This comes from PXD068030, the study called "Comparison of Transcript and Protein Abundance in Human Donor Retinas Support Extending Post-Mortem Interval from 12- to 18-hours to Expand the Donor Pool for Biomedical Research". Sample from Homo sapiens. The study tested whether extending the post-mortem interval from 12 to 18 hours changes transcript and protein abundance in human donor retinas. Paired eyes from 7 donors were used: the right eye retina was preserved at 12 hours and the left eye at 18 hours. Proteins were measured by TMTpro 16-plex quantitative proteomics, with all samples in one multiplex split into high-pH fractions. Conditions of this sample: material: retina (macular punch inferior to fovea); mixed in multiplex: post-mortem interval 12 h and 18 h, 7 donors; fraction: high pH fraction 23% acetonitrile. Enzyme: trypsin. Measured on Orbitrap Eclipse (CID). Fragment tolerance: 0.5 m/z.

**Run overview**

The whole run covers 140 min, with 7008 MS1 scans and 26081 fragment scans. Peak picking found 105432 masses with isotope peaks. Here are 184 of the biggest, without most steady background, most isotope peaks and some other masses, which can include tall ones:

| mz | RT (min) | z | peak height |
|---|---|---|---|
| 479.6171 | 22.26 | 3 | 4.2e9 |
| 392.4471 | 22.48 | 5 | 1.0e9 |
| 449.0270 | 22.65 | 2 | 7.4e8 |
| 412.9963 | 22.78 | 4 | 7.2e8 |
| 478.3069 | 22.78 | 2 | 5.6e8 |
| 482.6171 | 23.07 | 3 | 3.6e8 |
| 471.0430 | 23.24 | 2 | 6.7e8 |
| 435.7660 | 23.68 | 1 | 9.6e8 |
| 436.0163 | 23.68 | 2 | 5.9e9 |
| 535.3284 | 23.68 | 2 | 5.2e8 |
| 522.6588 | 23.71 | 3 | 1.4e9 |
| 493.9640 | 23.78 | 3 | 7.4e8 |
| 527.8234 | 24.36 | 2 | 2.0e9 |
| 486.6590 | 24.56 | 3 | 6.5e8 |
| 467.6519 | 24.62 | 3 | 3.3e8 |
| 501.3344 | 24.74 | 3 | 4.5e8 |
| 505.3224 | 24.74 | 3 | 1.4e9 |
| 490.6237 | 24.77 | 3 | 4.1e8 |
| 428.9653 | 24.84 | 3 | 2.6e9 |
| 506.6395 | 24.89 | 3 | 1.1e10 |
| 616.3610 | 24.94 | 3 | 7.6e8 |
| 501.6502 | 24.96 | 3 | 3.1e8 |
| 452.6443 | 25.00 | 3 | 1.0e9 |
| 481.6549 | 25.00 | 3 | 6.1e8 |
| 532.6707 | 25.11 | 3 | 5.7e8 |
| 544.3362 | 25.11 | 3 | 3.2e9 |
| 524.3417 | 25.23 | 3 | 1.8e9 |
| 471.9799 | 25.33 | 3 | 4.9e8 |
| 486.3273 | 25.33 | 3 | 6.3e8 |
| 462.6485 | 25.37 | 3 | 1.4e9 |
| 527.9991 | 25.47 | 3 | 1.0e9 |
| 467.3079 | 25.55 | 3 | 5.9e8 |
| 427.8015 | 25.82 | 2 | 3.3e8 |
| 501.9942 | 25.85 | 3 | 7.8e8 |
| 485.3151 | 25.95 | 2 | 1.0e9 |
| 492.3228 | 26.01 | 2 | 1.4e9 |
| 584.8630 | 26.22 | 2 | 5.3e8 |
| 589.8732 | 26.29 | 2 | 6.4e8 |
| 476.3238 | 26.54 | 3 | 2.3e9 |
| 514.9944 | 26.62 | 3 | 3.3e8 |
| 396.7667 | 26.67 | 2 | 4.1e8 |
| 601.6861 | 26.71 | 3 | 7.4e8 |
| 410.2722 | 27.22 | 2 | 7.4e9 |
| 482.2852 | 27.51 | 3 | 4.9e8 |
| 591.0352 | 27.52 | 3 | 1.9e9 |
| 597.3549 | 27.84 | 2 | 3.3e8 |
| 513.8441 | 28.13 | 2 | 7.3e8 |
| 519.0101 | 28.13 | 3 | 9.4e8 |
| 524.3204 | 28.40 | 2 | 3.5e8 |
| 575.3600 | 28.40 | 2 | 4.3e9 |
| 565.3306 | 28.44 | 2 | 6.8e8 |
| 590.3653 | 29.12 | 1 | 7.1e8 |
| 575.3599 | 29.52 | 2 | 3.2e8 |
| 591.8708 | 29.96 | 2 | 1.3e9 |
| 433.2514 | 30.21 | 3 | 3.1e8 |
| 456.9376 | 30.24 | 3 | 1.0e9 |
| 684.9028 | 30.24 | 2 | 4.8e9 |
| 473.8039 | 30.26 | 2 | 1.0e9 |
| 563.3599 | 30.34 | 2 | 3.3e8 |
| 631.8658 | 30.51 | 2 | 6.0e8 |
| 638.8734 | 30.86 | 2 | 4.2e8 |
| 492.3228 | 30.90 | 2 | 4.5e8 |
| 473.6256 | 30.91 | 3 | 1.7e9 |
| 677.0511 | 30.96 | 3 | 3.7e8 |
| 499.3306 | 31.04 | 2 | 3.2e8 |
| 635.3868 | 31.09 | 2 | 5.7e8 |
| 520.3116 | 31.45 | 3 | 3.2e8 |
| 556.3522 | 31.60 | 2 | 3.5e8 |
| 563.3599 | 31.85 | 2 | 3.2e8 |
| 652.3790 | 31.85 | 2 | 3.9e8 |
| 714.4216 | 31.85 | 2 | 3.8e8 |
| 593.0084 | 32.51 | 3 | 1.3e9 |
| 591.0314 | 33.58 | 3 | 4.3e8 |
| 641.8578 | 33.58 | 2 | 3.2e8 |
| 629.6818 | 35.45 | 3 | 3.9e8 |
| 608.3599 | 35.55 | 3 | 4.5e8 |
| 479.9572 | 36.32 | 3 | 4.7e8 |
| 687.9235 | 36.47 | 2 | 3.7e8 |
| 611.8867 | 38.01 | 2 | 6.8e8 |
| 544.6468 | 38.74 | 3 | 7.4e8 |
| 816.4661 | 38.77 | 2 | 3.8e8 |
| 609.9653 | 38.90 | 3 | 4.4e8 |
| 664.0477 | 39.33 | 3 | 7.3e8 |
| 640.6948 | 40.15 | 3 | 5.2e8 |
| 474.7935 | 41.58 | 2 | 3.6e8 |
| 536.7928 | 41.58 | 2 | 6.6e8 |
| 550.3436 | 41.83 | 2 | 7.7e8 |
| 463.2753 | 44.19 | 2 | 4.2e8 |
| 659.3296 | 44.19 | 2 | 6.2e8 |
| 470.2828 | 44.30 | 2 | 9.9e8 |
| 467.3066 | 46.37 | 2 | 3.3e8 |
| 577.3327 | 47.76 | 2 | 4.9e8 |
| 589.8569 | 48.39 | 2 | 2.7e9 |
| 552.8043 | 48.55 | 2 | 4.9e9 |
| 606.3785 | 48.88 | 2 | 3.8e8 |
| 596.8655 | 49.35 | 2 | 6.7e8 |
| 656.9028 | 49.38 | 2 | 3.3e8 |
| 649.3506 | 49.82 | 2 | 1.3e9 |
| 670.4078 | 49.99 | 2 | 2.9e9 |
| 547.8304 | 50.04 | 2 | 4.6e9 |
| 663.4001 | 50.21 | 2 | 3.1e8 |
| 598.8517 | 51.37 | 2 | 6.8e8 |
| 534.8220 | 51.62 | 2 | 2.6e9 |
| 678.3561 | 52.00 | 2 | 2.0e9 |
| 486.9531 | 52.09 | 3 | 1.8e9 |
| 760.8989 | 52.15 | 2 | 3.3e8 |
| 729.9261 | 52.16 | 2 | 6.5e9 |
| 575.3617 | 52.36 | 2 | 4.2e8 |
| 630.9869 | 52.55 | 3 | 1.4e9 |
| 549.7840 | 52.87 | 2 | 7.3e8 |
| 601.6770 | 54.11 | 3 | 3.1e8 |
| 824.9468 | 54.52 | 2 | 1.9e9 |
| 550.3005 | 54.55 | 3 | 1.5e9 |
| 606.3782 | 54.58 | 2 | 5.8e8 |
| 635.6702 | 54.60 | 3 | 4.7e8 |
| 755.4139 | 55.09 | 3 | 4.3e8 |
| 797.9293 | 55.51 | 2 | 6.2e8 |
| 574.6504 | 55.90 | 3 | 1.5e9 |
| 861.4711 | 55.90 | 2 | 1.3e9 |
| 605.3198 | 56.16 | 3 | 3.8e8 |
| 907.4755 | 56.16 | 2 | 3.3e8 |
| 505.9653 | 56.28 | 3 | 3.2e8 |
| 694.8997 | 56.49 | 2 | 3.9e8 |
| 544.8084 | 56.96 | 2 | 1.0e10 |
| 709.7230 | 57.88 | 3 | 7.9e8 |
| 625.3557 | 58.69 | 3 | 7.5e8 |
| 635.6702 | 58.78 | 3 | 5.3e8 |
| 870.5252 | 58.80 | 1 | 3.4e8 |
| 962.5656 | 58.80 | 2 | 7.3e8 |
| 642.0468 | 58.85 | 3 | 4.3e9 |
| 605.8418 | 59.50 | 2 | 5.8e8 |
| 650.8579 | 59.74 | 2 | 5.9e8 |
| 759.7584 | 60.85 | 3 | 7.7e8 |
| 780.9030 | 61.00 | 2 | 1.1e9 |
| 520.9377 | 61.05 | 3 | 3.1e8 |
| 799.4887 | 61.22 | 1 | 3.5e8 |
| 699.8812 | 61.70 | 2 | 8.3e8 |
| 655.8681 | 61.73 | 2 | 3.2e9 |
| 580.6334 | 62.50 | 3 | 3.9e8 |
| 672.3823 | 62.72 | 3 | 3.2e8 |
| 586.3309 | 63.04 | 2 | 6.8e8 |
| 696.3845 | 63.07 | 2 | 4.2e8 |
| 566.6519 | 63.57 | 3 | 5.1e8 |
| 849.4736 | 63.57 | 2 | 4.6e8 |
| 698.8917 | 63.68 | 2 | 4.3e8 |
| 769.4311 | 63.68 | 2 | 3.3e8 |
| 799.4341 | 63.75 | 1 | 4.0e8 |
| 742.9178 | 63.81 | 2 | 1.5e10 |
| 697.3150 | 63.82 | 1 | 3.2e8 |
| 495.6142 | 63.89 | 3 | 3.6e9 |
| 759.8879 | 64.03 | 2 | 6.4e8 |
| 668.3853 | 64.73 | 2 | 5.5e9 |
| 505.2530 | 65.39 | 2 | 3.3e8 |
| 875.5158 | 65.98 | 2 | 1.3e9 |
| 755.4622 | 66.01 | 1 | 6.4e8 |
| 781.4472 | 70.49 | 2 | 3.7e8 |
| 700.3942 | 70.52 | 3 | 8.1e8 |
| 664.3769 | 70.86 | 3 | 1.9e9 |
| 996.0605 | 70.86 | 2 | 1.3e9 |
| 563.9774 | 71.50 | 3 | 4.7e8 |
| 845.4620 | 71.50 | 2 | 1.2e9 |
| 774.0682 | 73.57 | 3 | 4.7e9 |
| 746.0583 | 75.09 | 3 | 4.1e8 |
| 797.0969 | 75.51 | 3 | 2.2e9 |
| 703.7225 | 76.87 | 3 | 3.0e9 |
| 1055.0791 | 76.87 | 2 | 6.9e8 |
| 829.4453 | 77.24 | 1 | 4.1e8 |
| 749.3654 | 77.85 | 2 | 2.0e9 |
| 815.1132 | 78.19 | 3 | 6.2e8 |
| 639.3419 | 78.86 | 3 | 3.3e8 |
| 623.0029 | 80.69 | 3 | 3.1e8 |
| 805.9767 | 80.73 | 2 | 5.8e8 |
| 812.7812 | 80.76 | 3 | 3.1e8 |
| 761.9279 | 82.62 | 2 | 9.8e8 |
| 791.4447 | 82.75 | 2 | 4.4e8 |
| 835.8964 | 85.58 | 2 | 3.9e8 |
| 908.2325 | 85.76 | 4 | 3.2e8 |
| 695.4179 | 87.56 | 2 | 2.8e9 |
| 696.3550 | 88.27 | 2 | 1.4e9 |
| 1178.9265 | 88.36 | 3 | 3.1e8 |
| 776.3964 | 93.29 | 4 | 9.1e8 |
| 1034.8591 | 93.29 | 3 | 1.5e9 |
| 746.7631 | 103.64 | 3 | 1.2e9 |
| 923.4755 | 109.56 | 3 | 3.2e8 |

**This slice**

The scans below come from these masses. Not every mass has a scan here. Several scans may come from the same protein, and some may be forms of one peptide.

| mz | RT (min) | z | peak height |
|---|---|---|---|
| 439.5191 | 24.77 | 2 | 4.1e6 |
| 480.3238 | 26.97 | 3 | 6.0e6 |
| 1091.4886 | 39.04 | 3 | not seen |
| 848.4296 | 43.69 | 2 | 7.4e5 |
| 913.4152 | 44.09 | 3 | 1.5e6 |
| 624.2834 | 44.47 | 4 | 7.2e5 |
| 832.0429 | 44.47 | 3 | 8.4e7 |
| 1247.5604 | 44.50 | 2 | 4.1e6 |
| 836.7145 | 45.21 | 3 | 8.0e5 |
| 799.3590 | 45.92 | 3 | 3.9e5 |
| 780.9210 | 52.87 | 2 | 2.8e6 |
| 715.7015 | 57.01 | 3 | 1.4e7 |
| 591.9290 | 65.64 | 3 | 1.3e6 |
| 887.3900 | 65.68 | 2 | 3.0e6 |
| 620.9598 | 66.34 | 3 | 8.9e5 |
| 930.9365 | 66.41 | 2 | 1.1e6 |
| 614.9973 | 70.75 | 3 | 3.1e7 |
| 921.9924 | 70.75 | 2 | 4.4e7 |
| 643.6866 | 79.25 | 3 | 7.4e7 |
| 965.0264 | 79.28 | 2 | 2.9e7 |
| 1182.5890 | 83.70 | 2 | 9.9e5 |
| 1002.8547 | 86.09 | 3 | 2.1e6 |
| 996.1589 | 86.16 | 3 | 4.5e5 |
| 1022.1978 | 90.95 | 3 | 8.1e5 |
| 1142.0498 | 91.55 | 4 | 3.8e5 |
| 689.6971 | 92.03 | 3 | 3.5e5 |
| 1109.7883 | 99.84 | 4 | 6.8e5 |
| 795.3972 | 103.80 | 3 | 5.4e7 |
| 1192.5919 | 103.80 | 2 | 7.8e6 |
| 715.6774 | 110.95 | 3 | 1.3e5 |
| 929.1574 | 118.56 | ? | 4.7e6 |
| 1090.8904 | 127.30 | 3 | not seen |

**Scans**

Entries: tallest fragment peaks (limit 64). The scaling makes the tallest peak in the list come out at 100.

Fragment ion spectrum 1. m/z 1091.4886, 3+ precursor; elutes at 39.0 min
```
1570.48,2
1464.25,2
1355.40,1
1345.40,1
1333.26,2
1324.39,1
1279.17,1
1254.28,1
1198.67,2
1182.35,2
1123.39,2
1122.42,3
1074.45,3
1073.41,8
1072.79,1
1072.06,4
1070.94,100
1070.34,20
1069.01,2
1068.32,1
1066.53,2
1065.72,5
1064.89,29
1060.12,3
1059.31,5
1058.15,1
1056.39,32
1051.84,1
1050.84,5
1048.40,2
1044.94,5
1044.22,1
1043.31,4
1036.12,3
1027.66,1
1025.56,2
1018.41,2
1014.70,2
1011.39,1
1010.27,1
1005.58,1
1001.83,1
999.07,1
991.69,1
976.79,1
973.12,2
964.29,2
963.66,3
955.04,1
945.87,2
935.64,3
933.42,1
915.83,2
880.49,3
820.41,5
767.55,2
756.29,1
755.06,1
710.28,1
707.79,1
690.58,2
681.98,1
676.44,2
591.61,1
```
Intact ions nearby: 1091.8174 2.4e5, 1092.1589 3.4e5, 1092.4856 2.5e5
Annotation: 880.49: b15++, 1048.40: y13-NH3, 1122.42: y14, 1123.39: y14 iso1, 1570.48: y19
Assignment: [TMTpro]-SGNFGGSRNM[Oxidation]GGPYGGGNYGPGGSGGSGGYGGR (confidence 90%)

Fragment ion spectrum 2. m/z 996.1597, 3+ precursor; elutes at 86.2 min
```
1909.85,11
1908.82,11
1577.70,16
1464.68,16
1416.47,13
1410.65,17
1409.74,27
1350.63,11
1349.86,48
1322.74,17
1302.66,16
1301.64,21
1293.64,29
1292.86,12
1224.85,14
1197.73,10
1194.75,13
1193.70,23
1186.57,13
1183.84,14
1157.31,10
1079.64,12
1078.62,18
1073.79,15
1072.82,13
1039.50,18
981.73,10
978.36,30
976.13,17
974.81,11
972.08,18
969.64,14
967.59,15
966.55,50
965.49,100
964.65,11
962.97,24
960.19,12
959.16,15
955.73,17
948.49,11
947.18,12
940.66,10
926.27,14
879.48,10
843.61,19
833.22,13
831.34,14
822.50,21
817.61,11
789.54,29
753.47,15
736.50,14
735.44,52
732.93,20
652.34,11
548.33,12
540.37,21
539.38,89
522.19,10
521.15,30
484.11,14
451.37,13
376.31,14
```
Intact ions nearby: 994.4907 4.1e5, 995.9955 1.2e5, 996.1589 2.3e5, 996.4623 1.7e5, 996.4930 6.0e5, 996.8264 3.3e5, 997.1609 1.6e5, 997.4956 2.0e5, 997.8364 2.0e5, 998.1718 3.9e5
Annotation: 376.31: b1, 539.38: y5 or b2, 652.34: y6, 735.44: b4, 736.50: b4 iso1, 753.47: y7, 789.54: b11++, 822.50: b5, 833.22: b12++, 843.61: y15++, 879.48: b6, 948.49: y9-NH3, 965.49: y9, 966.55: y9 iso1, 974.81: y17++, 1039.50: b7, 1078.62: y10, 1079.64: y10 iso1, 1186.57: b8, 1193.70: y11, 1194.75: y11 iso1, 1224.85: y22++ or b19++, 1301.64: b9, 1302.66: b9 iso1, 1322.74: y12, 1349.86: b21++, 1409.74: y13, 1410.65: y13 iso1, 1464.68: b10, 1577.70: b11, 1908.82: b14, 1909.85: b14 iso1
Assignment: [TMTpro]-AYPVSGC[Carbamidomethyl]FDYLSEDLPDTIHIGGR (confidence 99%)

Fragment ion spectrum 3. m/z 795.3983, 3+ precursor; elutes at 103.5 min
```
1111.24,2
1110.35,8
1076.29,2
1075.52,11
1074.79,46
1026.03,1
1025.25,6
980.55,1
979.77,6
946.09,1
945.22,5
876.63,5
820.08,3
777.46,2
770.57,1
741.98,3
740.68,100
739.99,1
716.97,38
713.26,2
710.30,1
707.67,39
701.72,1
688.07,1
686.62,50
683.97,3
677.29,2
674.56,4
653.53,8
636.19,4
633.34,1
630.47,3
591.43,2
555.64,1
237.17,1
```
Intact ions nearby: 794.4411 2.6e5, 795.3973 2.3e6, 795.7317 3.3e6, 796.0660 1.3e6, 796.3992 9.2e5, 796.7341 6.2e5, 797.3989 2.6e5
Annotation: 820.08: b12++, 876.63: b13++, 945.22: b14++, 1025.25: b15++, 1074.79: b16++, 1110.35: b17++
Assignment: [TMTpro]-SLFTDLEAENDVLHC[Carbamidomethyl]VAF (confidence 85%)

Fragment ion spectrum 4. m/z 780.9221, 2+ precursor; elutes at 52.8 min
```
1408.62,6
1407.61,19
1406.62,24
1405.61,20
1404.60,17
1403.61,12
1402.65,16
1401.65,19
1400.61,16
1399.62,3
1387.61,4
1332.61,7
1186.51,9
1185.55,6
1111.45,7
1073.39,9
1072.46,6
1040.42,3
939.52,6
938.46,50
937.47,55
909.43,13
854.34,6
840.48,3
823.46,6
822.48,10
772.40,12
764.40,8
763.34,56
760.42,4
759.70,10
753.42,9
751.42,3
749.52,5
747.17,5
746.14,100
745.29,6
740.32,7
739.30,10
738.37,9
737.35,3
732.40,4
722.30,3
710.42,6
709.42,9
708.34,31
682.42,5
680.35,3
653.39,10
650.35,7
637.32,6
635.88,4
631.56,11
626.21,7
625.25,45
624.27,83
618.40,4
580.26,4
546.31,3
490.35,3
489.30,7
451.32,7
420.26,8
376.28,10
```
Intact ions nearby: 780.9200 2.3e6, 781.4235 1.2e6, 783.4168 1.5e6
Annotation: 376.28: b1, 489.30: b2, 490.35: b2 iso1, 546.31: b3, 624.27: y5, 625.25: y5 iso1, 709.42: b4, 722.30: y6-NH3, 739.30: y6, 822.48: b5, 823.46: b5 iso1, 937.47: b6, 1072.46: y9, 1185.55: y10
Assignment: [TMTpro]-AIGYLN[Deamidated]TGYQR (confidence 98%)

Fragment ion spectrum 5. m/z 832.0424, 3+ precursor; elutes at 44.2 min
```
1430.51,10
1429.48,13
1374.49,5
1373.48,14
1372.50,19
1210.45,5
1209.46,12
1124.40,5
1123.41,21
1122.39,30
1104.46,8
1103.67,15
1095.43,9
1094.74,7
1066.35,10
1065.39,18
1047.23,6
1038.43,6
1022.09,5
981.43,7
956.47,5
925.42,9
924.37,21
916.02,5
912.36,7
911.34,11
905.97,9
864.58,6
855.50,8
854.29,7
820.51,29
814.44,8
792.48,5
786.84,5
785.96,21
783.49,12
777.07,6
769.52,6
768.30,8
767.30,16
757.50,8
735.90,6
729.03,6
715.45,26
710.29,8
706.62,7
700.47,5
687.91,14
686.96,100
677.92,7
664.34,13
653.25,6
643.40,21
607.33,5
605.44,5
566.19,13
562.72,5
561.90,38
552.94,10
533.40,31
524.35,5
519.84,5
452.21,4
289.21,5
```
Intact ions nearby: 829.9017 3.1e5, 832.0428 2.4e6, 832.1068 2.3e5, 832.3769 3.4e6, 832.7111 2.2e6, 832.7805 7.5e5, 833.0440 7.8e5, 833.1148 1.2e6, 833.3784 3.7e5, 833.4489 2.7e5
Annotation: 289.21: y3, 452.21: y4, 524.35: y13-H2O++, 533.40: y13++, 561.90: y14++, 566.19: y6, 607.33: b3, 643.40: y15++, 653.25: y7, 664.34: b4, 686.96: b11++, 700.47: y16++, 710.29: y8, 715.45: b12++, 729.03: y17++, 757.50: y18++, 767.30: y9, 768.30: y9 iso1, 783.49: b14-H2O++, 785.96: y19++, 792.48: b14++, 854.29: y10, 855.50: b16-H2O++, 911.34: y11, 916.02: y21++, 924.37: b6, 925.42: b6 iso1, 981.43: b7, 1022.09: b21++, 1065.39: y13, 1066.35: y13 iso1, 1095.43: b9, 1103.67: b22++, 1122.39: y14, 1123.41: y14 iso1, 1209.46: b10, 1210.45: b10 iso1, 1372.50: b11, 1373.48: b11 iso1, 1429.48: b12, 1430.51: b12 iso1
Assignment: [TMTpro]-NMGGPYGGGNYGPGGSGGSGGYGGR (confidence 99%)

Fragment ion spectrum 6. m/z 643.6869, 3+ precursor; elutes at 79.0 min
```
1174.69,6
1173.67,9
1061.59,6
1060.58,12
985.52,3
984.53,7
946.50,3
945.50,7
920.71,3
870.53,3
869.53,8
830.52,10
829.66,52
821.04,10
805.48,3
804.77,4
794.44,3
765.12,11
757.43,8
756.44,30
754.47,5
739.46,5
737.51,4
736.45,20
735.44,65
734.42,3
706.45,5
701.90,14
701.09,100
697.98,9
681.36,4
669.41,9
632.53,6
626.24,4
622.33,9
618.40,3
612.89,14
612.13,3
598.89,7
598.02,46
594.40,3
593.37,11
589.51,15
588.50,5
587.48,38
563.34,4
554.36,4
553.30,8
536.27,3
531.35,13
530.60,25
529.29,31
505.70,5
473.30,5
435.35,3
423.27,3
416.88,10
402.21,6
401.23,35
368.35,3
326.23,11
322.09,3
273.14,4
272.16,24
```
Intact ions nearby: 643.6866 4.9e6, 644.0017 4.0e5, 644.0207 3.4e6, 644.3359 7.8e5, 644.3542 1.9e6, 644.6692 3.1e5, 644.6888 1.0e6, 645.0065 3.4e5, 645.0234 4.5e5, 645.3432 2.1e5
Annotation: 272.16: y2, 401.23: y3, 402.21: y3 iso1, 416.88: b5++, 435.35: y7++, 529.29: y4, 587.48: b8++, 598.02: y10++, 622.33: b3, 701.09: b10++, 735.44: b4, 736.45: b4 iso1, 756.44: y6, 757.43: y6 iso1, 765.12: b11++, 829.66: b12++, 869.53: y7, 870.53: y7 iso1, 945.50: b6, 946.50: b6 iso1, 984.53: y8, 985.52: y8 iso1, 1060.58: b7, 1061.59: b7 iso1, 1173.67: b8, 1174.69: b8 iso1
Assignment: [TMTpro]-MGELPLDINIQEPR (confidence 99%)

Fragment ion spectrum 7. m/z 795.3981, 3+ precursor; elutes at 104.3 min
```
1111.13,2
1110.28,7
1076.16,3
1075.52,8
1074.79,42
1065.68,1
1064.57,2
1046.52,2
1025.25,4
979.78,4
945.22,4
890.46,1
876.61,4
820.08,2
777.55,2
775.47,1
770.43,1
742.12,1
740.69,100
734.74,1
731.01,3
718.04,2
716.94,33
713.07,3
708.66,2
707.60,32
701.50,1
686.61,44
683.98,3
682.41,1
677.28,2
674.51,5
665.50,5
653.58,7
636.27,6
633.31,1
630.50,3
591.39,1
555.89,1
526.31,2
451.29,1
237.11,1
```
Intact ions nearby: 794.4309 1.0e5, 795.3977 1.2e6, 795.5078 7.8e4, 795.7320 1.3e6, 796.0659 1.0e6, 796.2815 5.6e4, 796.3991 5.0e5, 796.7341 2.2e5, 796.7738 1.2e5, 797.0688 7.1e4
The same precursor as scan 3. Recurring here: that scan's b12++, b13++, b14++, b15++, b16++ and b17++.
Annotation: 713.07: b10++, 820.08: b12++, 876.61: b13++, 945.22: b14++, 1025.25: b15++, 1074.79: b16++, 1110.28: b17++
Assignment: [TMTpro]-SLFTDLEAENDVLHC[Carbamidomethyl]VAF (confidence 85%)

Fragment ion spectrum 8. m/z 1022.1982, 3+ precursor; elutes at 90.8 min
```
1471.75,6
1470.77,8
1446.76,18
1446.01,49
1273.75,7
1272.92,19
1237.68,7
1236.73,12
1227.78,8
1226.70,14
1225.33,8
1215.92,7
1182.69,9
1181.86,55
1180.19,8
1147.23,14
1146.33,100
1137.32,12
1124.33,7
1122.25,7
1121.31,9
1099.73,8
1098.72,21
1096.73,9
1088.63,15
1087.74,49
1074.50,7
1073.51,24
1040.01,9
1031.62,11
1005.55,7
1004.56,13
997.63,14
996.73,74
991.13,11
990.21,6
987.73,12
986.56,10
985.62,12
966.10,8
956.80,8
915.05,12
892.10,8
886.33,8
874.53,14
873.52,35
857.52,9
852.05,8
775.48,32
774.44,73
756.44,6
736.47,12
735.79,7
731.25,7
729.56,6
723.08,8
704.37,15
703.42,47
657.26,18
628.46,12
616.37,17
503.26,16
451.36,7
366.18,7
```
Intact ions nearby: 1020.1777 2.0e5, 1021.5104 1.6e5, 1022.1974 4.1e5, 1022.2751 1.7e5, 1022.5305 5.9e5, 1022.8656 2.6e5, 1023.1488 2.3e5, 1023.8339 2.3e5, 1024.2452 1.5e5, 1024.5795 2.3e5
Annotation: 503.26: y4, 616.37: y5, 628.46: b3, 703.42: y6, 704.37: y6 iso1, 729.56: b4, 756.44: y7-H2O, 774.44: y7, 775.48: y7 iso1, 857.52: b5, 873.52: y8, 874.53: y8 iso1, 915.05: b13++, 985.62: b6, 986.56: y9, 987.73: b14-H2O++, 996.73: b14++, 1040.01: b15++, 1073.51: y10, 1074.50: y10 iso1, 1087.74: b16-H2O++, 1096.73: b16++, 1098.72: b7, 1099.73: b7 iso1, 1137.32: b17-H2O++, 1146.33: b17++, 1181.86: b18++, 1225.33: b19++, 1226.70: b8, 1227.78: b8 iso1, 1236.73: y11, 1237.68: y11 iso1, 1272.92: b20-H2O++, 1446.01: b23++, 1470.77: b10, 1471.75: b10 iso1
Assignment: [TMTpro]-PLLTQQIQDEDDQYSLVASLDNVR (confidence 99%)

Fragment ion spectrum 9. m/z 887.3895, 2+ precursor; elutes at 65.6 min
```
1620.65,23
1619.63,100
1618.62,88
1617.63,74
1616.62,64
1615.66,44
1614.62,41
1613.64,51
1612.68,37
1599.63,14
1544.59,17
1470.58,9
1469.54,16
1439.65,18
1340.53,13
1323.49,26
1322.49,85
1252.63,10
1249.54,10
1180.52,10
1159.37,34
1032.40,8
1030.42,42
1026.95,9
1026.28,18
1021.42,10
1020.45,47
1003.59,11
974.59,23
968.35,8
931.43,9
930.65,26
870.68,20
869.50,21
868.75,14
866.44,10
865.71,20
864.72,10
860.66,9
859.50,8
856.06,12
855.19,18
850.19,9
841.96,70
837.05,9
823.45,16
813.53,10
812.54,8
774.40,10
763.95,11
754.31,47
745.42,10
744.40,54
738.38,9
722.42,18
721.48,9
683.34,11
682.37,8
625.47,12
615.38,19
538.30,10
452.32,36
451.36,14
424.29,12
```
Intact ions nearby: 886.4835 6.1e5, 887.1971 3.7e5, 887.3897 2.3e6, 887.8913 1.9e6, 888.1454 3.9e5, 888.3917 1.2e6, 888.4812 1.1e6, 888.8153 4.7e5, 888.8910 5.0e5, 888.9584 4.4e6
Annotation: 424.29: a1, 452.32: b1, 615.38: b2, 744.40: b3, 745.42: b3 iso1, 754.31: y5, 1020.45: b5, 1021.42: b5 iso1, 1030.42: y7, 1159.37: y8, 1180.52: b6, 1322.49: y9, 1323.49: y9 iso1, 1340.53: b7, 1439.65: b8, 1599.63: b9
Assignment: [TMTpro]-FYEFEC[Carbamidomethyl]C[Carbamidomethyl]VC[Carbamidomethyl]R (confidence 99%)

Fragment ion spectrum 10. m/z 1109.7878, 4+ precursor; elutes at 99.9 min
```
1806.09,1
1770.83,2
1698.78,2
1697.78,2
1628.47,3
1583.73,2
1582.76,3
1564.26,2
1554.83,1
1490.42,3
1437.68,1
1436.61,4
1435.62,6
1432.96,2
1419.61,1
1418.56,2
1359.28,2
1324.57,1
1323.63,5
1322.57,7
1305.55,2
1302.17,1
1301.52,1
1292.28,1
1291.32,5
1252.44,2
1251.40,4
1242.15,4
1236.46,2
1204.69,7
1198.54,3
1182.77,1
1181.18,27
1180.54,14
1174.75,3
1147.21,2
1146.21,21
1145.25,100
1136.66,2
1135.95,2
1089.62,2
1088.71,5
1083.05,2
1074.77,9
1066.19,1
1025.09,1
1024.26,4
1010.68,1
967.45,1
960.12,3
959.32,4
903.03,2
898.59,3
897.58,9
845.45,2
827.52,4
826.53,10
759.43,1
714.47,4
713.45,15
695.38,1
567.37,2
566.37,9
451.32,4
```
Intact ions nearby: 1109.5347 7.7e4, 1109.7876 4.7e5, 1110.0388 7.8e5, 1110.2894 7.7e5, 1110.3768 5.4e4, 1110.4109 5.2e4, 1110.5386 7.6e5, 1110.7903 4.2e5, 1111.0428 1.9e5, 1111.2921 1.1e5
Annotation: 451.32: y1, 566.37: y2, 567.37: y2 iso1, 713.45: y3, 714.47: y3 iso1, 826.53: y4, 827.52: y4 iso1, 897.58: y5, 898.59: y5 iso1, 1010.68: y6, 1024.26: b12++, 1074.77: y16++, 1088.71: b13++, 1145.25: b14++, 1242.15: b16-H2O++, 1432.96: b19++, 1490.42: b20++, 1628.47: b22++
Assignment: [TMTpro]-NK[TMTpro]DDEC[Carbamidomethyl]FGDDIEEIPDTDFDFEGNLALFDK[TMTpro] (confidence 99%)

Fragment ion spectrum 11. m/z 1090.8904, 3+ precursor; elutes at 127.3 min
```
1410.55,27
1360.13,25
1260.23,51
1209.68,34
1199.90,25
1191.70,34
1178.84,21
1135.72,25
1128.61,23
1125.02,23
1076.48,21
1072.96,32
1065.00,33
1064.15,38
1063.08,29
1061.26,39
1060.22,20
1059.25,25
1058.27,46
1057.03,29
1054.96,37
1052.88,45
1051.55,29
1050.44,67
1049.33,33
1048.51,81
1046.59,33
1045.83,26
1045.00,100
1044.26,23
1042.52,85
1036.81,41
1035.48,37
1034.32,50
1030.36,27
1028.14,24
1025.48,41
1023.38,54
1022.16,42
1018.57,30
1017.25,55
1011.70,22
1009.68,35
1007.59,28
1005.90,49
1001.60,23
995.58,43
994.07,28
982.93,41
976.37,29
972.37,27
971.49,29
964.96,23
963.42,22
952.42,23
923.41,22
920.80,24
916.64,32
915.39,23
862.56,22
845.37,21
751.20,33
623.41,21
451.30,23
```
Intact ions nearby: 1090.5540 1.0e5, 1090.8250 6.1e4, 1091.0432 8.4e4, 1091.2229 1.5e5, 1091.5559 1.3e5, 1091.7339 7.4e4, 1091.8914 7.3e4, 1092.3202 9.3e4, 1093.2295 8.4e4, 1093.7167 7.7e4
Annotation: -
Assignment: unassigned

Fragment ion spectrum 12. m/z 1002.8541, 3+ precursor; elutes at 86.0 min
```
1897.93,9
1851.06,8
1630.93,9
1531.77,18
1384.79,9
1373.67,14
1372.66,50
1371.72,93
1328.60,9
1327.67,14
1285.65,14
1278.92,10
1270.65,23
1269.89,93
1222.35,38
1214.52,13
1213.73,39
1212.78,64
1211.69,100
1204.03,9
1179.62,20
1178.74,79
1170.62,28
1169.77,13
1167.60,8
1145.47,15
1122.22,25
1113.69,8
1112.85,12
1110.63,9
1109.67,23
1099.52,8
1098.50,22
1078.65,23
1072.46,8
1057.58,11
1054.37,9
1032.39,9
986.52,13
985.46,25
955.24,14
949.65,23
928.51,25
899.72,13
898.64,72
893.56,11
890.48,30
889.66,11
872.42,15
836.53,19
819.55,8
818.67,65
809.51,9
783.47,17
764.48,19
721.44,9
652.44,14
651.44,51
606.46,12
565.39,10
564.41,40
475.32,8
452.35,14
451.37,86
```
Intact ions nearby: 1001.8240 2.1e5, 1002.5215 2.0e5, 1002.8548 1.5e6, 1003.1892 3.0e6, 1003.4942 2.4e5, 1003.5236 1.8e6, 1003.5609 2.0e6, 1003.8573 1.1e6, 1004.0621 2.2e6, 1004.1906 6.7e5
Annotation: 451.37: y1, 452.35: y1 iso1, 564.41: y2, 565.39: y2 iso1, 606.46: b8++, 651.44: y3, 652.44: y3 iso1, 764.48: y4, 783.47: b4, 809.51: y13-H2O++, 818.67: y13++, 889.66: y14-H2O++, 893.56: y5, 898.64: y14++, 949.65: b15++, 955.24: y15++, 985.46: b6, 986.52: b6 iso1, 1057.58: b17++, 1098.50: b7, 1099.52: b7 iso1, 1109.67: y7, 1110.63: y7 iso1, 1112.85: y18++, 1122.22: b18++, 1169.77: b19-H2O++, 1178.74: b19++, 1211.69: b8, 1212.78: b8 iso1, 1222.35: b20++, 1269.89: b21-H2O++, 1371.72: b9, 1372.66: b9 iso1, 1897.93: b15
Assignment: [TMTpro]-ETTFN[Deamidated]SLLC[Carbamidomethyl]PSGGEVSEELSLK[TMTpro] (confidence 95%)

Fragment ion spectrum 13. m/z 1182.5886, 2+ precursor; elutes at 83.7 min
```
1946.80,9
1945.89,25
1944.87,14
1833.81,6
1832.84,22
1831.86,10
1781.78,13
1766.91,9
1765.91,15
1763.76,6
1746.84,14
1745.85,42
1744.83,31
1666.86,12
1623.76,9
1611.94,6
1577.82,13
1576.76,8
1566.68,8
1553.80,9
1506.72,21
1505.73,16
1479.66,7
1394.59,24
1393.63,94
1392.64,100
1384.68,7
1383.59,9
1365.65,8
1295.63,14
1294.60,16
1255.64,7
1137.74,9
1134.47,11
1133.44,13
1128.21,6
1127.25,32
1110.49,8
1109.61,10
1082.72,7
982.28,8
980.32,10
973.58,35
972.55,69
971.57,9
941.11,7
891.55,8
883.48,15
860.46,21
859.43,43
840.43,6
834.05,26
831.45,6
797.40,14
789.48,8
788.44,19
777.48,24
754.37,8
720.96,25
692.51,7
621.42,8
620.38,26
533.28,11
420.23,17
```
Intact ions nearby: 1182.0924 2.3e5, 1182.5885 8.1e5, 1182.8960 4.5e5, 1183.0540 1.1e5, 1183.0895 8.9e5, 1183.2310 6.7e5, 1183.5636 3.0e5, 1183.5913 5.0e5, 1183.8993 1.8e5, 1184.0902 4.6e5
Annotation: 420.23: b1, 533.28: b2, 620.38: b3, 621.42: b3 iso1, 754.37: y5, 788.44: b5, 789.48: b5 iso1, 831.45: a6, 859.43: b6, 860.46: b6 iso1, 972.55: b7, 973.58: b7 iso1, 980.32: y7, 1109.61: y8, 1110.49: y8 iso1, 1255.64: b10, 1392.64: y11, 1393.63: y11 iso1, 1505.73: y12, 1576.76: y13, 1744.83: y15, 1745.85: y15 iso1, 1831.86: y16, 1944.87: y17
Assignment: [TMTpro]-DISPAALPGEELLC[Carbamidomethyl]C[Carbamidomethyl]VC[Carbamidomethyl]R (confidence 99%)

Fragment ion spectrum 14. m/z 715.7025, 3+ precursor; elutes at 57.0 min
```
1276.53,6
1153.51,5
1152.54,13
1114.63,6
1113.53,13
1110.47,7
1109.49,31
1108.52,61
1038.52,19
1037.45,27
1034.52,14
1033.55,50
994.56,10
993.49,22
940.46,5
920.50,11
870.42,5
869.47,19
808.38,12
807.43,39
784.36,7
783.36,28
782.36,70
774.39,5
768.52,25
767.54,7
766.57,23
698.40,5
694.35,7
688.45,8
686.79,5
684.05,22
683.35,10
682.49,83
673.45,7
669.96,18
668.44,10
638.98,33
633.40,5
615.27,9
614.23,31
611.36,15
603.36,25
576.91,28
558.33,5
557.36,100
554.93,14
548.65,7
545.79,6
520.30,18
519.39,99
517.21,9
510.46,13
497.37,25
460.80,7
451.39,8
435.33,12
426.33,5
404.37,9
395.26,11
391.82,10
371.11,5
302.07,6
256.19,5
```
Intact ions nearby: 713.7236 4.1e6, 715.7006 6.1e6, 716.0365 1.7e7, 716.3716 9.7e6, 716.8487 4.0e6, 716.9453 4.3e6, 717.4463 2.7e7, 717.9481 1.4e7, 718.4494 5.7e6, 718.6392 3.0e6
Annotation: 391.82: y8++, 404.37: b6++, 426.33: y9-H2O++, 435.33: y9++, 497.37: b7++, 510.46: y11-H2O++, 517.21: y5, 519.39: y11++, 554.93: b8++, 576.91: y12++, 603.36: b9++, 614.23: y6, 615.27: y6 iso1, 638.98: b10++, 669.96: y13++, 673.45: b11-H2O++, 682.49: b11++, 694.35: b5, 766.57: b13++, 782.36: y8, 783.36: y8 iso1, 807.43: b6, 808.38: b6 iso1, 869.47: y9, 870.42: y9 iso1, 940.46: y10, 993.49: b7, 994.56: b7 iso1, 1037.45: y11, 1038.52: y11 iso1, 1108.52: b8, 1109.49: b8 iso1, 1152.54: y12, 1153.51: y12 iso1, 1276.53: b10
Assignment: [TMTpro]-SGASSLWDPASPAPTSGPR (confidence 99%)

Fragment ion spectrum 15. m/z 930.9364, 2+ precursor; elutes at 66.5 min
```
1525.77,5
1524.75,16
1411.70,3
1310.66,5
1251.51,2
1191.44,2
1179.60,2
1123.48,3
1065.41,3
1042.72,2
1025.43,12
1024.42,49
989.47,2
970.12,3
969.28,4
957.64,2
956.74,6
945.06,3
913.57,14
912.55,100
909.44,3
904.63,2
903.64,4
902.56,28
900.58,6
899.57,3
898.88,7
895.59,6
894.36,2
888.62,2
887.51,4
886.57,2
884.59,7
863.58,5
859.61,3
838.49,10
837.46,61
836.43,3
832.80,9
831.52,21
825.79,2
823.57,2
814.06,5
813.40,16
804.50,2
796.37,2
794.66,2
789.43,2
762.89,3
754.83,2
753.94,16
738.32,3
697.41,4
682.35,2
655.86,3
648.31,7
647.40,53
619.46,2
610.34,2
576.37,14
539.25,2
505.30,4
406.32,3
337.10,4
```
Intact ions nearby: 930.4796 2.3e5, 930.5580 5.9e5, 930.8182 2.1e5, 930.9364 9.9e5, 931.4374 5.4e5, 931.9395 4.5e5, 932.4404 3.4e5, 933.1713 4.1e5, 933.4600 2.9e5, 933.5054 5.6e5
Annotation: 337.10: y3, 539.25: b2, 610.34: b3, 682.35: y6, 738.32: b4, 796.37: y7, 837.46: b5, 838.49: b5 iso1, 909.44: y8-H2O, 1024.42: y9, 1025.43: y9 iso1, 1065.41: b7, 1123.48: y10, 1179.60: b8, 1251.51: y11, 1310.66: b9, 1411.70: b10, 1524.75: b11, 1525.77: b11 iso1
Assignment: [TMTpro]-M[Oxidation]SAQVPMNMTITGC[Carbamidomethyl] (confidence 99%)

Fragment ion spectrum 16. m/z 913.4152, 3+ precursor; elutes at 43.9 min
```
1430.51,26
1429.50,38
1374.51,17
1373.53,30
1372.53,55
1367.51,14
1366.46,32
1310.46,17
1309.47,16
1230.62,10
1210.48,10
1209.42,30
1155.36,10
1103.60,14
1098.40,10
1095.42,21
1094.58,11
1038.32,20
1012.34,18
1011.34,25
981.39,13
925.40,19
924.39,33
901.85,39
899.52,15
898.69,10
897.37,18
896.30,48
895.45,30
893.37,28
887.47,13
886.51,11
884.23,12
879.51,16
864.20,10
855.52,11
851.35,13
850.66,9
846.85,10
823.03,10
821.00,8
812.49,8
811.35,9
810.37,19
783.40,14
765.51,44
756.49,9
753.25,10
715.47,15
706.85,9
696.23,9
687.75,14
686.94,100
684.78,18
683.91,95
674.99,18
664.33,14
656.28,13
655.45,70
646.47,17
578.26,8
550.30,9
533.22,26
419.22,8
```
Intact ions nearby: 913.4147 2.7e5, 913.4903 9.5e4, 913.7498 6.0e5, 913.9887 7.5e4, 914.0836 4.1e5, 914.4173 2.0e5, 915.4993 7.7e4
Relative to scan 5, this peptide measures about 244.12 Da heavier. Shared peaks include scan 5's b4, b6, b7, b9, b10, b11, b12 and b22++. Moved by the same mass: scan 5's y3 to 533.22 (y5 here), y4 to 696.23 (y6 here), y6 to 810.37 (y8 here), y7 to 897.37 (y9 here), y9 to 1011.34 (y11 here).
Annotation: 533.22: y5, 550.30: b2, 578.26: y13++, 655.45: y15++, 664.33: b4, 683.91: y16++, 696.23: y6, 753.25: y7, 765.51: y17++, 783.40: b14-H2O++, 810.37: y8, 811.35: y8 iso1, 821.00: b15++, 850.66: y19++, 864.20: b16++, 879.51: y20++, 897.37: y9, 924.39: b6, 925.40: b6 iso1, 981.39: b7, 1011.34: y11, 1012.34: y11 iso1, 1038.32: b8 or y23++, 1094.58: b22-H2O++ or y25++, 1095.42: b9, 1098.40: y12, 1103.60: b22++, 1155.36: y13, 1209.42: b10, 1210.48: b10 iso1, 1309.47: y15, 1366.46: y16, 1367.51: y16 iso1, 1372.53: b11, 1373.53: b11 iso1, 1429.50: b12, 1430.51: b12 iso1
Assignment: [TMTpro]-NMGGPYGGGNYGPGGSGGSGGYGGR[Deamidated]SR (confidence 80%); or [TMTpro]-NMGGPYGGGNYGPGGSGGSGGYGGRSR[Deamidated] (confidence 5%)

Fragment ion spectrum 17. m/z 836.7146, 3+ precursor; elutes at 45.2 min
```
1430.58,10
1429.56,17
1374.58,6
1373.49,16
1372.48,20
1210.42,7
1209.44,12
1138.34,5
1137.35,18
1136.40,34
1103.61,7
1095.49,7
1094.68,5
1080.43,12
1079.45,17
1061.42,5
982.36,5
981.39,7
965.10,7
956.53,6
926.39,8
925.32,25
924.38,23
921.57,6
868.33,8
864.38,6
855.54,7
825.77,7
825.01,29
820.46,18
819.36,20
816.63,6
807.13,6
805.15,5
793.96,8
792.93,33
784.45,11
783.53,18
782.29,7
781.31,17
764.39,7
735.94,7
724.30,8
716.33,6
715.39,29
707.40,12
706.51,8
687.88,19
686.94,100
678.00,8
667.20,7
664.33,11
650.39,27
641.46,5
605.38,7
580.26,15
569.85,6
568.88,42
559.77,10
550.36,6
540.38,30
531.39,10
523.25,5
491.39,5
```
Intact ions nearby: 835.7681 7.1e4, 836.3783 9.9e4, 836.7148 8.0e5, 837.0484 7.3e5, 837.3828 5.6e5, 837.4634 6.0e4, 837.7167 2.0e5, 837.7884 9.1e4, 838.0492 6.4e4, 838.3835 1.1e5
Compared with scan 5, this peptide measures about 14.02 Da heavier. Shared peaks include that scan's b7, b9, b10, b11, b11++, b12, b12++ and b22++. Shifted by that mass: scan 5's y6 to 580.26, y7 to 667.20, y8 to 724.30, y9 to 781.31, y10 to 868.33.
Annotation: 523.25: y5, 531.39: y13-H2O++, 540.38: y13++, 550.36: b2, 559.77: y14-H2O++, 568.88: y14++, 580.26: y6, 650.39: y15++, 664.33: b4, 667.20: y7, 686.94: b11++, 707.40: y16++, 715.39: b12++, 724.30: y8, 735.94: y17++, 781.31: y9, 782.29: y9 iso1, 792.93: y19++, 864.38: b16++, 868.33: y10, 921.57: b18++, 924.38: b6, 925.32: y11, 926.39: y11 iso1, 965.10: b19++, 981.39: b7, 1061.42: y13-H2O, 1079.45: y13, 1080.43: y13 iso1, 1095.49: b9, 1103.61: b22++, 1136.40: y14, 1137.35: y14 iso1, 1209.44: b10, 1210.42: b10 iso1, 1372.48: b11, 1373.49: b11 iso1, 1429.56: b12, 1430.58: b12 iso1
Assignment: [TMTpro]-NMGGPYGGGNYGPGGSGGSGGYGGR[Methyl] (confidence 85%)

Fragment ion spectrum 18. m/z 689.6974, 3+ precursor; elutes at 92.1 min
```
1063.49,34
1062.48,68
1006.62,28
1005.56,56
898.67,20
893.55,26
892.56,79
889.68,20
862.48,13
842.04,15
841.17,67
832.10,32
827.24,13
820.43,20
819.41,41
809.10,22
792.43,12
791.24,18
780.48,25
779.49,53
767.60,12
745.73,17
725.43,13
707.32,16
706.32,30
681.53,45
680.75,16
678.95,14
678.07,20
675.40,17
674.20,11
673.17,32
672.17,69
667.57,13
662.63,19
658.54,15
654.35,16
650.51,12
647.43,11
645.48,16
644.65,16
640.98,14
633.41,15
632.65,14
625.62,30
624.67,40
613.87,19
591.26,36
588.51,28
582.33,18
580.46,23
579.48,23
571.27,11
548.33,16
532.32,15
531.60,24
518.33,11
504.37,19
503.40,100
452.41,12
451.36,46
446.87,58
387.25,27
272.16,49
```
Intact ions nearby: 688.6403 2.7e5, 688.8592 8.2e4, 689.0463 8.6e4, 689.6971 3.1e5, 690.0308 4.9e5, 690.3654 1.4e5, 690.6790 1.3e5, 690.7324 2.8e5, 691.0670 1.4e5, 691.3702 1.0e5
Annotation: 272.16: y2, 387.25: y3, 588.51: y10++, 591.26: y5, 624.67: b8++, 650.51: b3, 681.53: b9++, 706.32: y6, 707.32: y6 iso1, 767.60: b11++, 779.49: b4, 780.48: b4 iso1, 819.41: y7, 820.43: y7 iso1, 841.17: b12++, 889.68: b13-H2O++, 892.56: b5, 893.55: b5 iso1, 898.67: b13++, 1005.56: b6, 1006.62: b6 iso1, 1062.48: y9, 1063.49: y9 iso1
Assignment: [TMTpro]-TMLELIN[Deamidated]QLDGFDPR (confidence 70%); or [TMTpro]-TMLELINQ[Deamidated]LDGFDPR (confidence 25%)

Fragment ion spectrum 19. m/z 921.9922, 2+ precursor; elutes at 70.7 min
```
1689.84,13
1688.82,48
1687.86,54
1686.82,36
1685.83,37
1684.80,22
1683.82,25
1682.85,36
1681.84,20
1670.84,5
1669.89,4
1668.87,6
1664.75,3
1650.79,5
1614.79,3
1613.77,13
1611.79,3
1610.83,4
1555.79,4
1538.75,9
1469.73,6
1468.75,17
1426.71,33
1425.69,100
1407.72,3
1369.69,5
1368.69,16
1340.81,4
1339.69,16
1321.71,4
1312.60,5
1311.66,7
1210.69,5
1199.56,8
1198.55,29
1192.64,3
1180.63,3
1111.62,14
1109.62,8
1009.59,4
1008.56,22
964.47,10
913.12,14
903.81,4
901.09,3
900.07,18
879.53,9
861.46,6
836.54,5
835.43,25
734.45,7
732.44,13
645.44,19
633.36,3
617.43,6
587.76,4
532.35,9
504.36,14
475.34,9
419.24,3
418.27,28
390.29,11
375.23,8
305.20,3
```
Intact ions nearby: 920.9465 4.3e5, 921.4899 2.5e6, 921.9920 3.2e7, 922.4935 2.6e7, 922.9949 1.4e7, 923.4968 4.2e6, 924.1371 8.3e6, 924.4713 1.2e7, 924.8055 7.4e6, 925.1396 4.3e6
Annotation: 375.23: y3, 390.29: a1, 418.27: b1, 419.24: b1 iso1, 475.34: b2, 504.36: a3 or y4, 532.35: b3, 617.43: a4, 633.36: y5, 645.44: b4, 732.44: b5, 734.45: y6, 835.43: y7, 836.54: y7 iso1, 861.46: b6-H2O, 879.53: b6, 913.12: prec-H2O++, 964.47: y8, 1008.56: b7, 1009.59: b7 iso1, 1109.62: b8, 1111.62: y9, 1180.63: y10-H2O, 1192.64: b9-H2O, 1198.55: y10, 1199.56: y10 iso1, 1210.69: b9, 1311.66: y11, 1312.60: y11 iso1, 1321.71: b10-H2O, 1339.69: b10, 1340.81: b10 iso1, 1368.69: y12, 1369.69: y12 iso1, 1407.72: y13-H2O, 1425.69: y13, 1426.71: y13 iso1, 1468.75: b11, 1469.73: b11 iso1, 1538.75: b12-NH3, 1555.79: b12, 1650.79: b13-H2O, 1668.87: b13, 1669.89: b13 iso1
Assignment: [TMTpro]-IGGLSFETTEESLR (confidence 99%)

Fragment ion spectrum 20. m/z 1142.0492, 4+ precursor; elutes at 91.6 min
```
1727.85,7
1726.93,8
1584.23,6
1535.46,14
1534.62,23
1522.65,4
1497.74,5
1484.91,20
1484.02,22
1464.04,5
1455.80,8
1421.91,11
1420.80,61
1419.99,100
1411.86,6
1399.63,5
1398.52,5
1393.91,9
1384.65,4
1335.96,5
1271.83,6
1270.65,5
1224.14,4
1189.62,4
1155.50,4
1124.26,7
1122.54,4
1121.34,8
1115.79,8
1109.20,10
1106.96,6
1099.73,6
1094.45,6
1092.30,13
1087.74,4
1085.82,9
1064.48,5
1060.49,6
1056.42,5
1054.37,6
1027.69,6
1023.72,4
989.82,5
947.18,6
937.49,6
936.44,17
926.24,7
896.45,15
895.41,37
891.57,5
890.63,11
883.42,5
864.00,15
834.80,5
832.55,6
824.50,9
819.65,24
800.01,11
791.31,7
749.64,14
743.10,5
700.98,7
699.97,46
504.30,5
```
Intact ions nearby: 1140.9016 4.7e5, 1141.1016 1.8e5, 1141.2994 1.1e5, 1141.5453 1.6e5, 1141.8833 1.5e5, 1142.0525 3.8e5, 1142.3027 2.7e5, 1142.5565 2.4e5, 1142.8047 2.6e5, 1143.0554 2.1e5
Annotation: 504.30: y9++, 699.97: b9++, 749.64: b10++, 800.01: b11++, 824.50: b4, 864.00: b13++, 895.41: b5, 896.45: b5 iso1, 936.44: y8, 937.49: y8 iso1, 1064.48: y10, 1085.82: b17++, 1121.34: y11, 1122.54: y11 iso1, 1155.50: b7, 1271.83: y24++, 1335.96: y25++, 1384.65: b23-H2O++, 1393.91: b23++, 1398.52: b9, 1399.63: b9 iso1, 1419.99: y27++, 1484.02: y29++, 1497.74: b10, 1534.62: y15 or y30++, 1726.93: b13, 1727.85: b13 iso1
Assignment: [TMTpro]-EFQDAPYNEVTGAPAQFEGTEQ[Deamidated]APFLGSRGGAPFQFGGQR at M+1 (confidence 35%); or [TMTpro]-EFQDAPYNEVTGAPAQFEGTEQAPFLGSRGGAPFQFGGQ[Deamidated]R at M+1 (confidence 25%); or [TMTpro]-EFQDAPYNEVTGAPAQFEGTEQAPFLGSRGGAPFQ[Deamidated]FGGQR at M+1 (confidence 20%); or [TMTpro]-EFQDAPYNEVTGAPAQ[Deamidated]FEGTEQAPFLGSRGGAPFQFGGQR at M+1 (confidence 10%)

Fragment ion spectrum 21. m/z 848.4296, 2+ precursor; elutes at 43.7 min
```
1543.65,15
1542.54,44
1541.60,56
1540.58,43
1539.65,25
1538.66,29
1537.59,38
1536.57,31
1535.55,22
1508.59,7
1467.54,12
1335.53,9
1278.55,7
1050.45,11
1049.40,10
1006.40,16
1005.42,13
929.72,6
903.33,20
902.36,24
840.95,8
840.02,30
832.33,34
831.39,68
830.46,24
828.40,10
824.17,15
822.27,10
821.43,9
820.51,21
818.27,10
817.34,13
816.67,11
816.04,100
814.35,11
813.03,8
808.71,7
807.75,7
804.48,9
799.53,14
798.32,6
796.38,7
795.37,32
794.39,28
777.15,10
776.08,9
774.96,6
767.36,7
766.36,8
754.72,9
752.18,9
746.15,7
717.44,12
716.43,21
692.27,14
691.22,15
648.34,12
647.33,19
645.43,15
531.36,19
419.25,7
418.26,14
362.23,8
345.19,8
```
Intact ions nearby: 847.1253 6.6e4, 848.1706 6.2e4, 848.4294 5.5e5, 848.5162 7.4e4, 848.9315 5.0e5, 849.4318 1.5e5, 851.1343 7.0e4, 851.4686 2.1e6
Annotation: 362.23: b1, 647.33: b5, 691.22: y6, 766.36: a6, 777.15: b6-NH3, 794.39: b6, 828.40: y8-NH3, 902.36: y9, 1005.42: b9, 1049.40: y10
Assignment: [TMTpro]-GGGGNFGPGPGSNFR[Methyl] (confidence 35%)

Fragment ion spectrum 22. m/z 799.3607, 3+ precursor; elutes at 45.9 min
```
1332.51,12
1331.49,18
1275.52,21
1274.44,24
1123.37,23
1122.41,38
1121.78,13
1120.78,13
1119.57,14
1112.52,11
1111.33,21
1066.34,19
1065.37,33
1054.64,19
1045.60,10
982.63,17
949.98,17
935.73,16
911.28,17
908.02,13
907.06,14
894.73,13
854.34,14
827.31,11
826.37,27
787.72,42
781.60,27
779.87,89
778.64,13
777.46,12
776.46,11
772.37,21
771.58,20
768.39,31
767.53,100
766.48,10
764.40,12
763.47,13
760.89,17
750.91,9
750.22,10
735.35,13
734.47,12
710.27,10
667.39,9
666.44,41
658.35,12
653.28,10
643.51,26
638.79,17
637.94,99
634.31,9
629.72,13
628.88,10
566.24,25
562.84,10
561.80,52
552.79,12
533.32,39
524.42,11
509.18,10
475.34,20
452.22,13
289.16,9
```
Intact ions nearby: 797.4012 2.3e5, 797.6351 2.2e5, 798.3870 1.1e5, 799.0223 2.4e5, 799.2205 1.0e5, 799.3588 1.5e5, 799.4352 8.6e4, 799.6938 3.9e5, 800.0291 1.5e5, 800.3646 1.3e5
Relative to scan 5, this peptide measures about 98.05 Da lighter. Shared peaks include that scan's y8, y10, y11, y13, y13++, y14, y14++ and y15++. Moved by the same mass, divided by the ion's charge: that scan's b6 to 826.37 (b5 here), b11 to 1274.44 (b10 here), b11++ to 637.94 (b10++ here), b12 to 1331.49 (b11 here), b12++ to 666.44 (b11++ here).
Annotation: 289.16: y3, 452.22: b1 or y4, 509.18: y5 or b2, 533.32: y13++, 552.79: y14-H2O++, 561.80: y14++, 566.24: y6 or b3, 634.31: y15-H2O++, 637.94: b10++, 643.51: y15++, 653.28: y7, 666.44: b11++, 710.27: y8, 734.47: b13-H2O++, 750.22: y9-NH3, 826.37: b5, 827.31: b5 iso1, 854.34: y10, 907.06: b18-H2O++ or y21-H2O++, 911.28: y11, 1045.60: b21-H2O++, 1054.64: b21++, 1065.37: y13, 1066.34: y13 iso1, 1111.33: b23++ or b9, 1122.41: y14, 1123.37: y14 iso1, 1274.44: b10, 1275.52: b10 iso1, 1331.49: b11, 1332.51: b11 iso1
Assignment: [TMTpro]-M[Oxidation]GGPYGGGNYGPGGSGGSGGYGGR (confidence 90%); or [TMTpro]-MGGP[Oxidation]YGGGNYGPGGSGGSGGYGGR (confidence 10%)

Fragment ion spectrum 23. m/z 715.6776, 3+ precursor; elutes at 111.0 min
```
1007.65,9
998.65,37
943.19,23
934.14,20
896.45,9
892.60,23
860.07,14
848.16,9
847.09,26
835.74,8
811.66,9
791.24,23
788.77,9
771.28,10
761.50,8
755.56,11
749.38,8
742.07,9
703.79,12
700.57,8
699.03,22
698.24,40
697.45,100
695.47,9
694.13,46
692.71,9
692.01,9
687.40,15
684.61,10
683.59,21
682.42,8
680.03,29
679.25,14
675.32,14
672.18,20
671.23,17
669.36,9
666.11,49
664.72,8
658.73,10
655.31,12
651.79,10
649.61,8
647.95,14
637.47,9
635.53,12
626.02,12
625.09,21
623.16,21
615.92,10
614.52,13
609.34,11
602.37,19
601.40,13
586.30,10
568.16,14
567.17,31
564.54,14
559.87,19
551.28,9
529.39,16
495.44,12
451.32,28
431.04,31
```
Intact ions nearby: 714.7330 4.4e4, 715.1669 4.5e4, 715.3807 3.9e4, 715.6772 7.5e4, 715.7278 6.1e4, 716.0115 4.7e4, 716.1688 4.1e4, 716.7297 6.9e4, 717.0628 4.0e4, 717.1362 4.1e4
Annotation: 559.87: b7++, 749.38: y6, 761.50: b4, 892.60: b12++, 896.45: y7, 943.19: b13++, 998.65: b14-H2O++, 1007.65: b14++
Assignment: [TMTpro]-ENVNVEEMFNC[Carbamidomethyl]ITEL (confidence 90%)

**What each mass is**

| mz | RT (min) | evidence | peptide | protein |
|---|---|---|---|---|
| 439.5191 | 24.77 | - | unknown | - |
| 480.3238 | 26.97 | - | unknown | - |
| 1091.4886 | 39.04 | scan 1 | [TMTpro]-SGNFGGSRNM[Oxidation]GGPYGGGNYGPGGSGGSGGYGGR | HNRNPA2B1 |
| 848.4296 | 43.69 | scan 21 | [TMTpro]-GGGGNFGPGPGSNFR[Methyl] (only a guess) | HNRNPA2B1, if the peptide is right |
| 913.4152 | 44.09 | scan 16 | [TMTpro]-NMGGPYGGGNYGPGGSGGSGGYGGR[Deamidated]SR (site uncertain) | HNRNPA2B1 |
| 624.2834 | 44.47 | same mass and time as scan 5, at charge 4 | [TMTpro]-NMGGPYGGGNYGPGGSGGSGGYGGR | HNRNPA2B1 |
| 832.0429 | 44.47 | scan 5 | [TMTpro]-NMGGPYGGGNYGPGGSGGSGGYGGR | HNRNPA2B1 |
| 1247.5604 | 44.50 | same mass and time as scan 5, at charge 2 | [TMTpro]-NMGGPYGGGNYGPGGSGGSGGYGGR | HNRNPA2B1 |
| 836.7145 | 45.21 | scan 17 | [TMTpro]-NMGGPYGGGNYGPGGSGGSGGYGGR[Methyl] | HNRNPA2B1 |
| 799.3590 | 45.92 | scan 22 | [TMTpro]-M[Oxidation]GGPYGGGNYGPGGSGGSGGYGGR (site uncertain) | HNRNPA2B1 |
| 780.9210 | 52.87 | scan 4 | [TMTpro]-AIGYLN[Deamidated]TGYQR | A2M |
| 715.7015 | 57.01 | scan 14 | [TMTpro]-SGASSLWDPASPAPTSGPR | PHF1 |
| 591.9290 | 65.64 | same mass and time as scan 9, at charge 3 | [TMTpro]-FYEFEC[Carbamidomethyl]C[Carbamidomethyl]VC[Carbamidomethyl]R | PHF1 |
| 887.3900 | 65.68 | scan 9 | [TMTpro]-FYEFEC[Carbamidomethyl]C[Carbamidomethyl]VC[Carbamidomethyl]R | PHF1 |
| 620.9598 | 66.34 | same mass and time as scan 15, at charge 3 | [TMTpro]-M[Oxidation]SAQVPMNMTITGC[Carbamidomethyl] | SFXN3 (or a close relative) |
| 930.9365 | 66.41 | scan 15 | [TMTpro]-M[Oxidation]SAQVPMNMTITGC[Carbamidomethyl] | SFXN3 (or a close relative) |
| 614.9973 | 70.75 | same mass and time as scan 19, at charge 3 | [TMTpro]-IGGLSFETTEESLR | HNRNPA2B1 |
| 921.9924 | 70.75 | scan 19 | [TMTpro]-IGGLSFETTEESLR | HNRNPA2B1 |
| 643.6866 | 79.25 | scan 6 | [TMTpro]-MGELPLDINIQEPR | SFXN3 |
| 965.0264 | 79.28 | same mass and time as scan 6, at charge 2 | [TMTpro]-MGELPLDINIQEPR | SFXN3 |
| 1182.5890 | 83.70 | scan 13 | [TMTpro]-DISPAALPGEELLC[Carbamidomethyl]C[Carbamidomethyl]VC[Carbamidomethyl]R | PHF1 |
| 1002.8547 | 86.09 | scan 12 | [TMTpro]-ETTFN[Deamidated]SLLC[Carbamidomethyl]PSGGEVSEELSLK[TMTpro] | A2M |
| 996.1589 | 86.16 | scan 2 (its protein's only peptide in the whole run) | [TMTpro]-AYPVSGC[Carbamidomethyl]FDYLSEDLPDTIHIGGR | DIDO1 (rests on one peptide) |
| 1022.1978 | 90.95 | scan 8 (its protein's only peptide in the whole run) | [TMTpro]-PLLTQQIQDEDDQYSLVASLDNVR | RAD1 (rests on one peptide) |
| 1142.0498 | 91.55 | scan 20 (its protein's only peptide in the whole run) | [TMTpro]-EFQDAPYNEVTGAPAQFEGTEQ[Deamidated]APFLGSRGGAPFQFGGQR at M+1 (uncertain) | DIDO1 (rests on one peptide) |
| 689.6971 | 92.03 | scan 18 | [TMTpro]-TMLELIN[Deamidated]QLDGFDPR (site uncertain) | PSMC2 |
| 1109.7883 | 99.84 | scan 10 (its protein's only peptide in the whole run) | [TMTpro]-NK[TMTpro]DDEC[Carbamidomethyl]FGDDIEEIPDTDFDFEGNLALFDK[TMTpro] | EDC3 (rests on one peptide) |
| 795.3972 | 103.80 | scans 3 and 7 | [TMTpro]-SLFTDLEAENDVLHC[Carbamidomethyl]VAF | A2M |
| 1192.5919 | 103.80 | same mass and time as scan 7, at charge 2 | [TMTpro]-SLFTDLEAENDVLHC[Carbamidomethyl]VAF | A2M |
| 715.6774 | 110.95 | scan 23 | [TMTpro]-ENVNVEEMFNC[Carbamidomethyl]ITEL | RAB35 |
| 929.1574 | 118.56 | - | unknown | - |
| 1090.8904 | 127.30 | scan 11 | unknown | - |

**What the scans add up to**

- Scans 1, 5, 16, 17, 19 and 22: 5 peptides of Heterogeneous nuclear ribonucleoproteins A2/B1 (HNRNPA2B1, P22626). These scans cover residues 25-38 and 318-352 of its 353 residues. Scan 21 may belong here too.
- Scans 2 and 20: 2 peptides of Death-inducer obliterator 1 (DIDO1, Q9BTC0). These scans cover residues 1073-1096 and 1854-1893 of its 2240 residues.
- Scans 3, 4, 7 and 12: 3 peptides of Alpha-2-macroglobulin (A2M, P01023). These scans cover residues 72-89, 913-934 and 1004-1014 of its 1474 residues.
- Scans 6 and 15: 2 peptides of Sideroflexin-3 (SFXN3, Q9BWM7). These scans cover residues 1-14 and 92-105 of its 321 residues. 1 of the peptides could also come from a close relative.
- Scans 9, 13 and 14: 3 peptides of PHD finger protein 1 (PHF1, O43189). These scans cover residues 10-28, 77-94 and 229-238 of its 567 residues.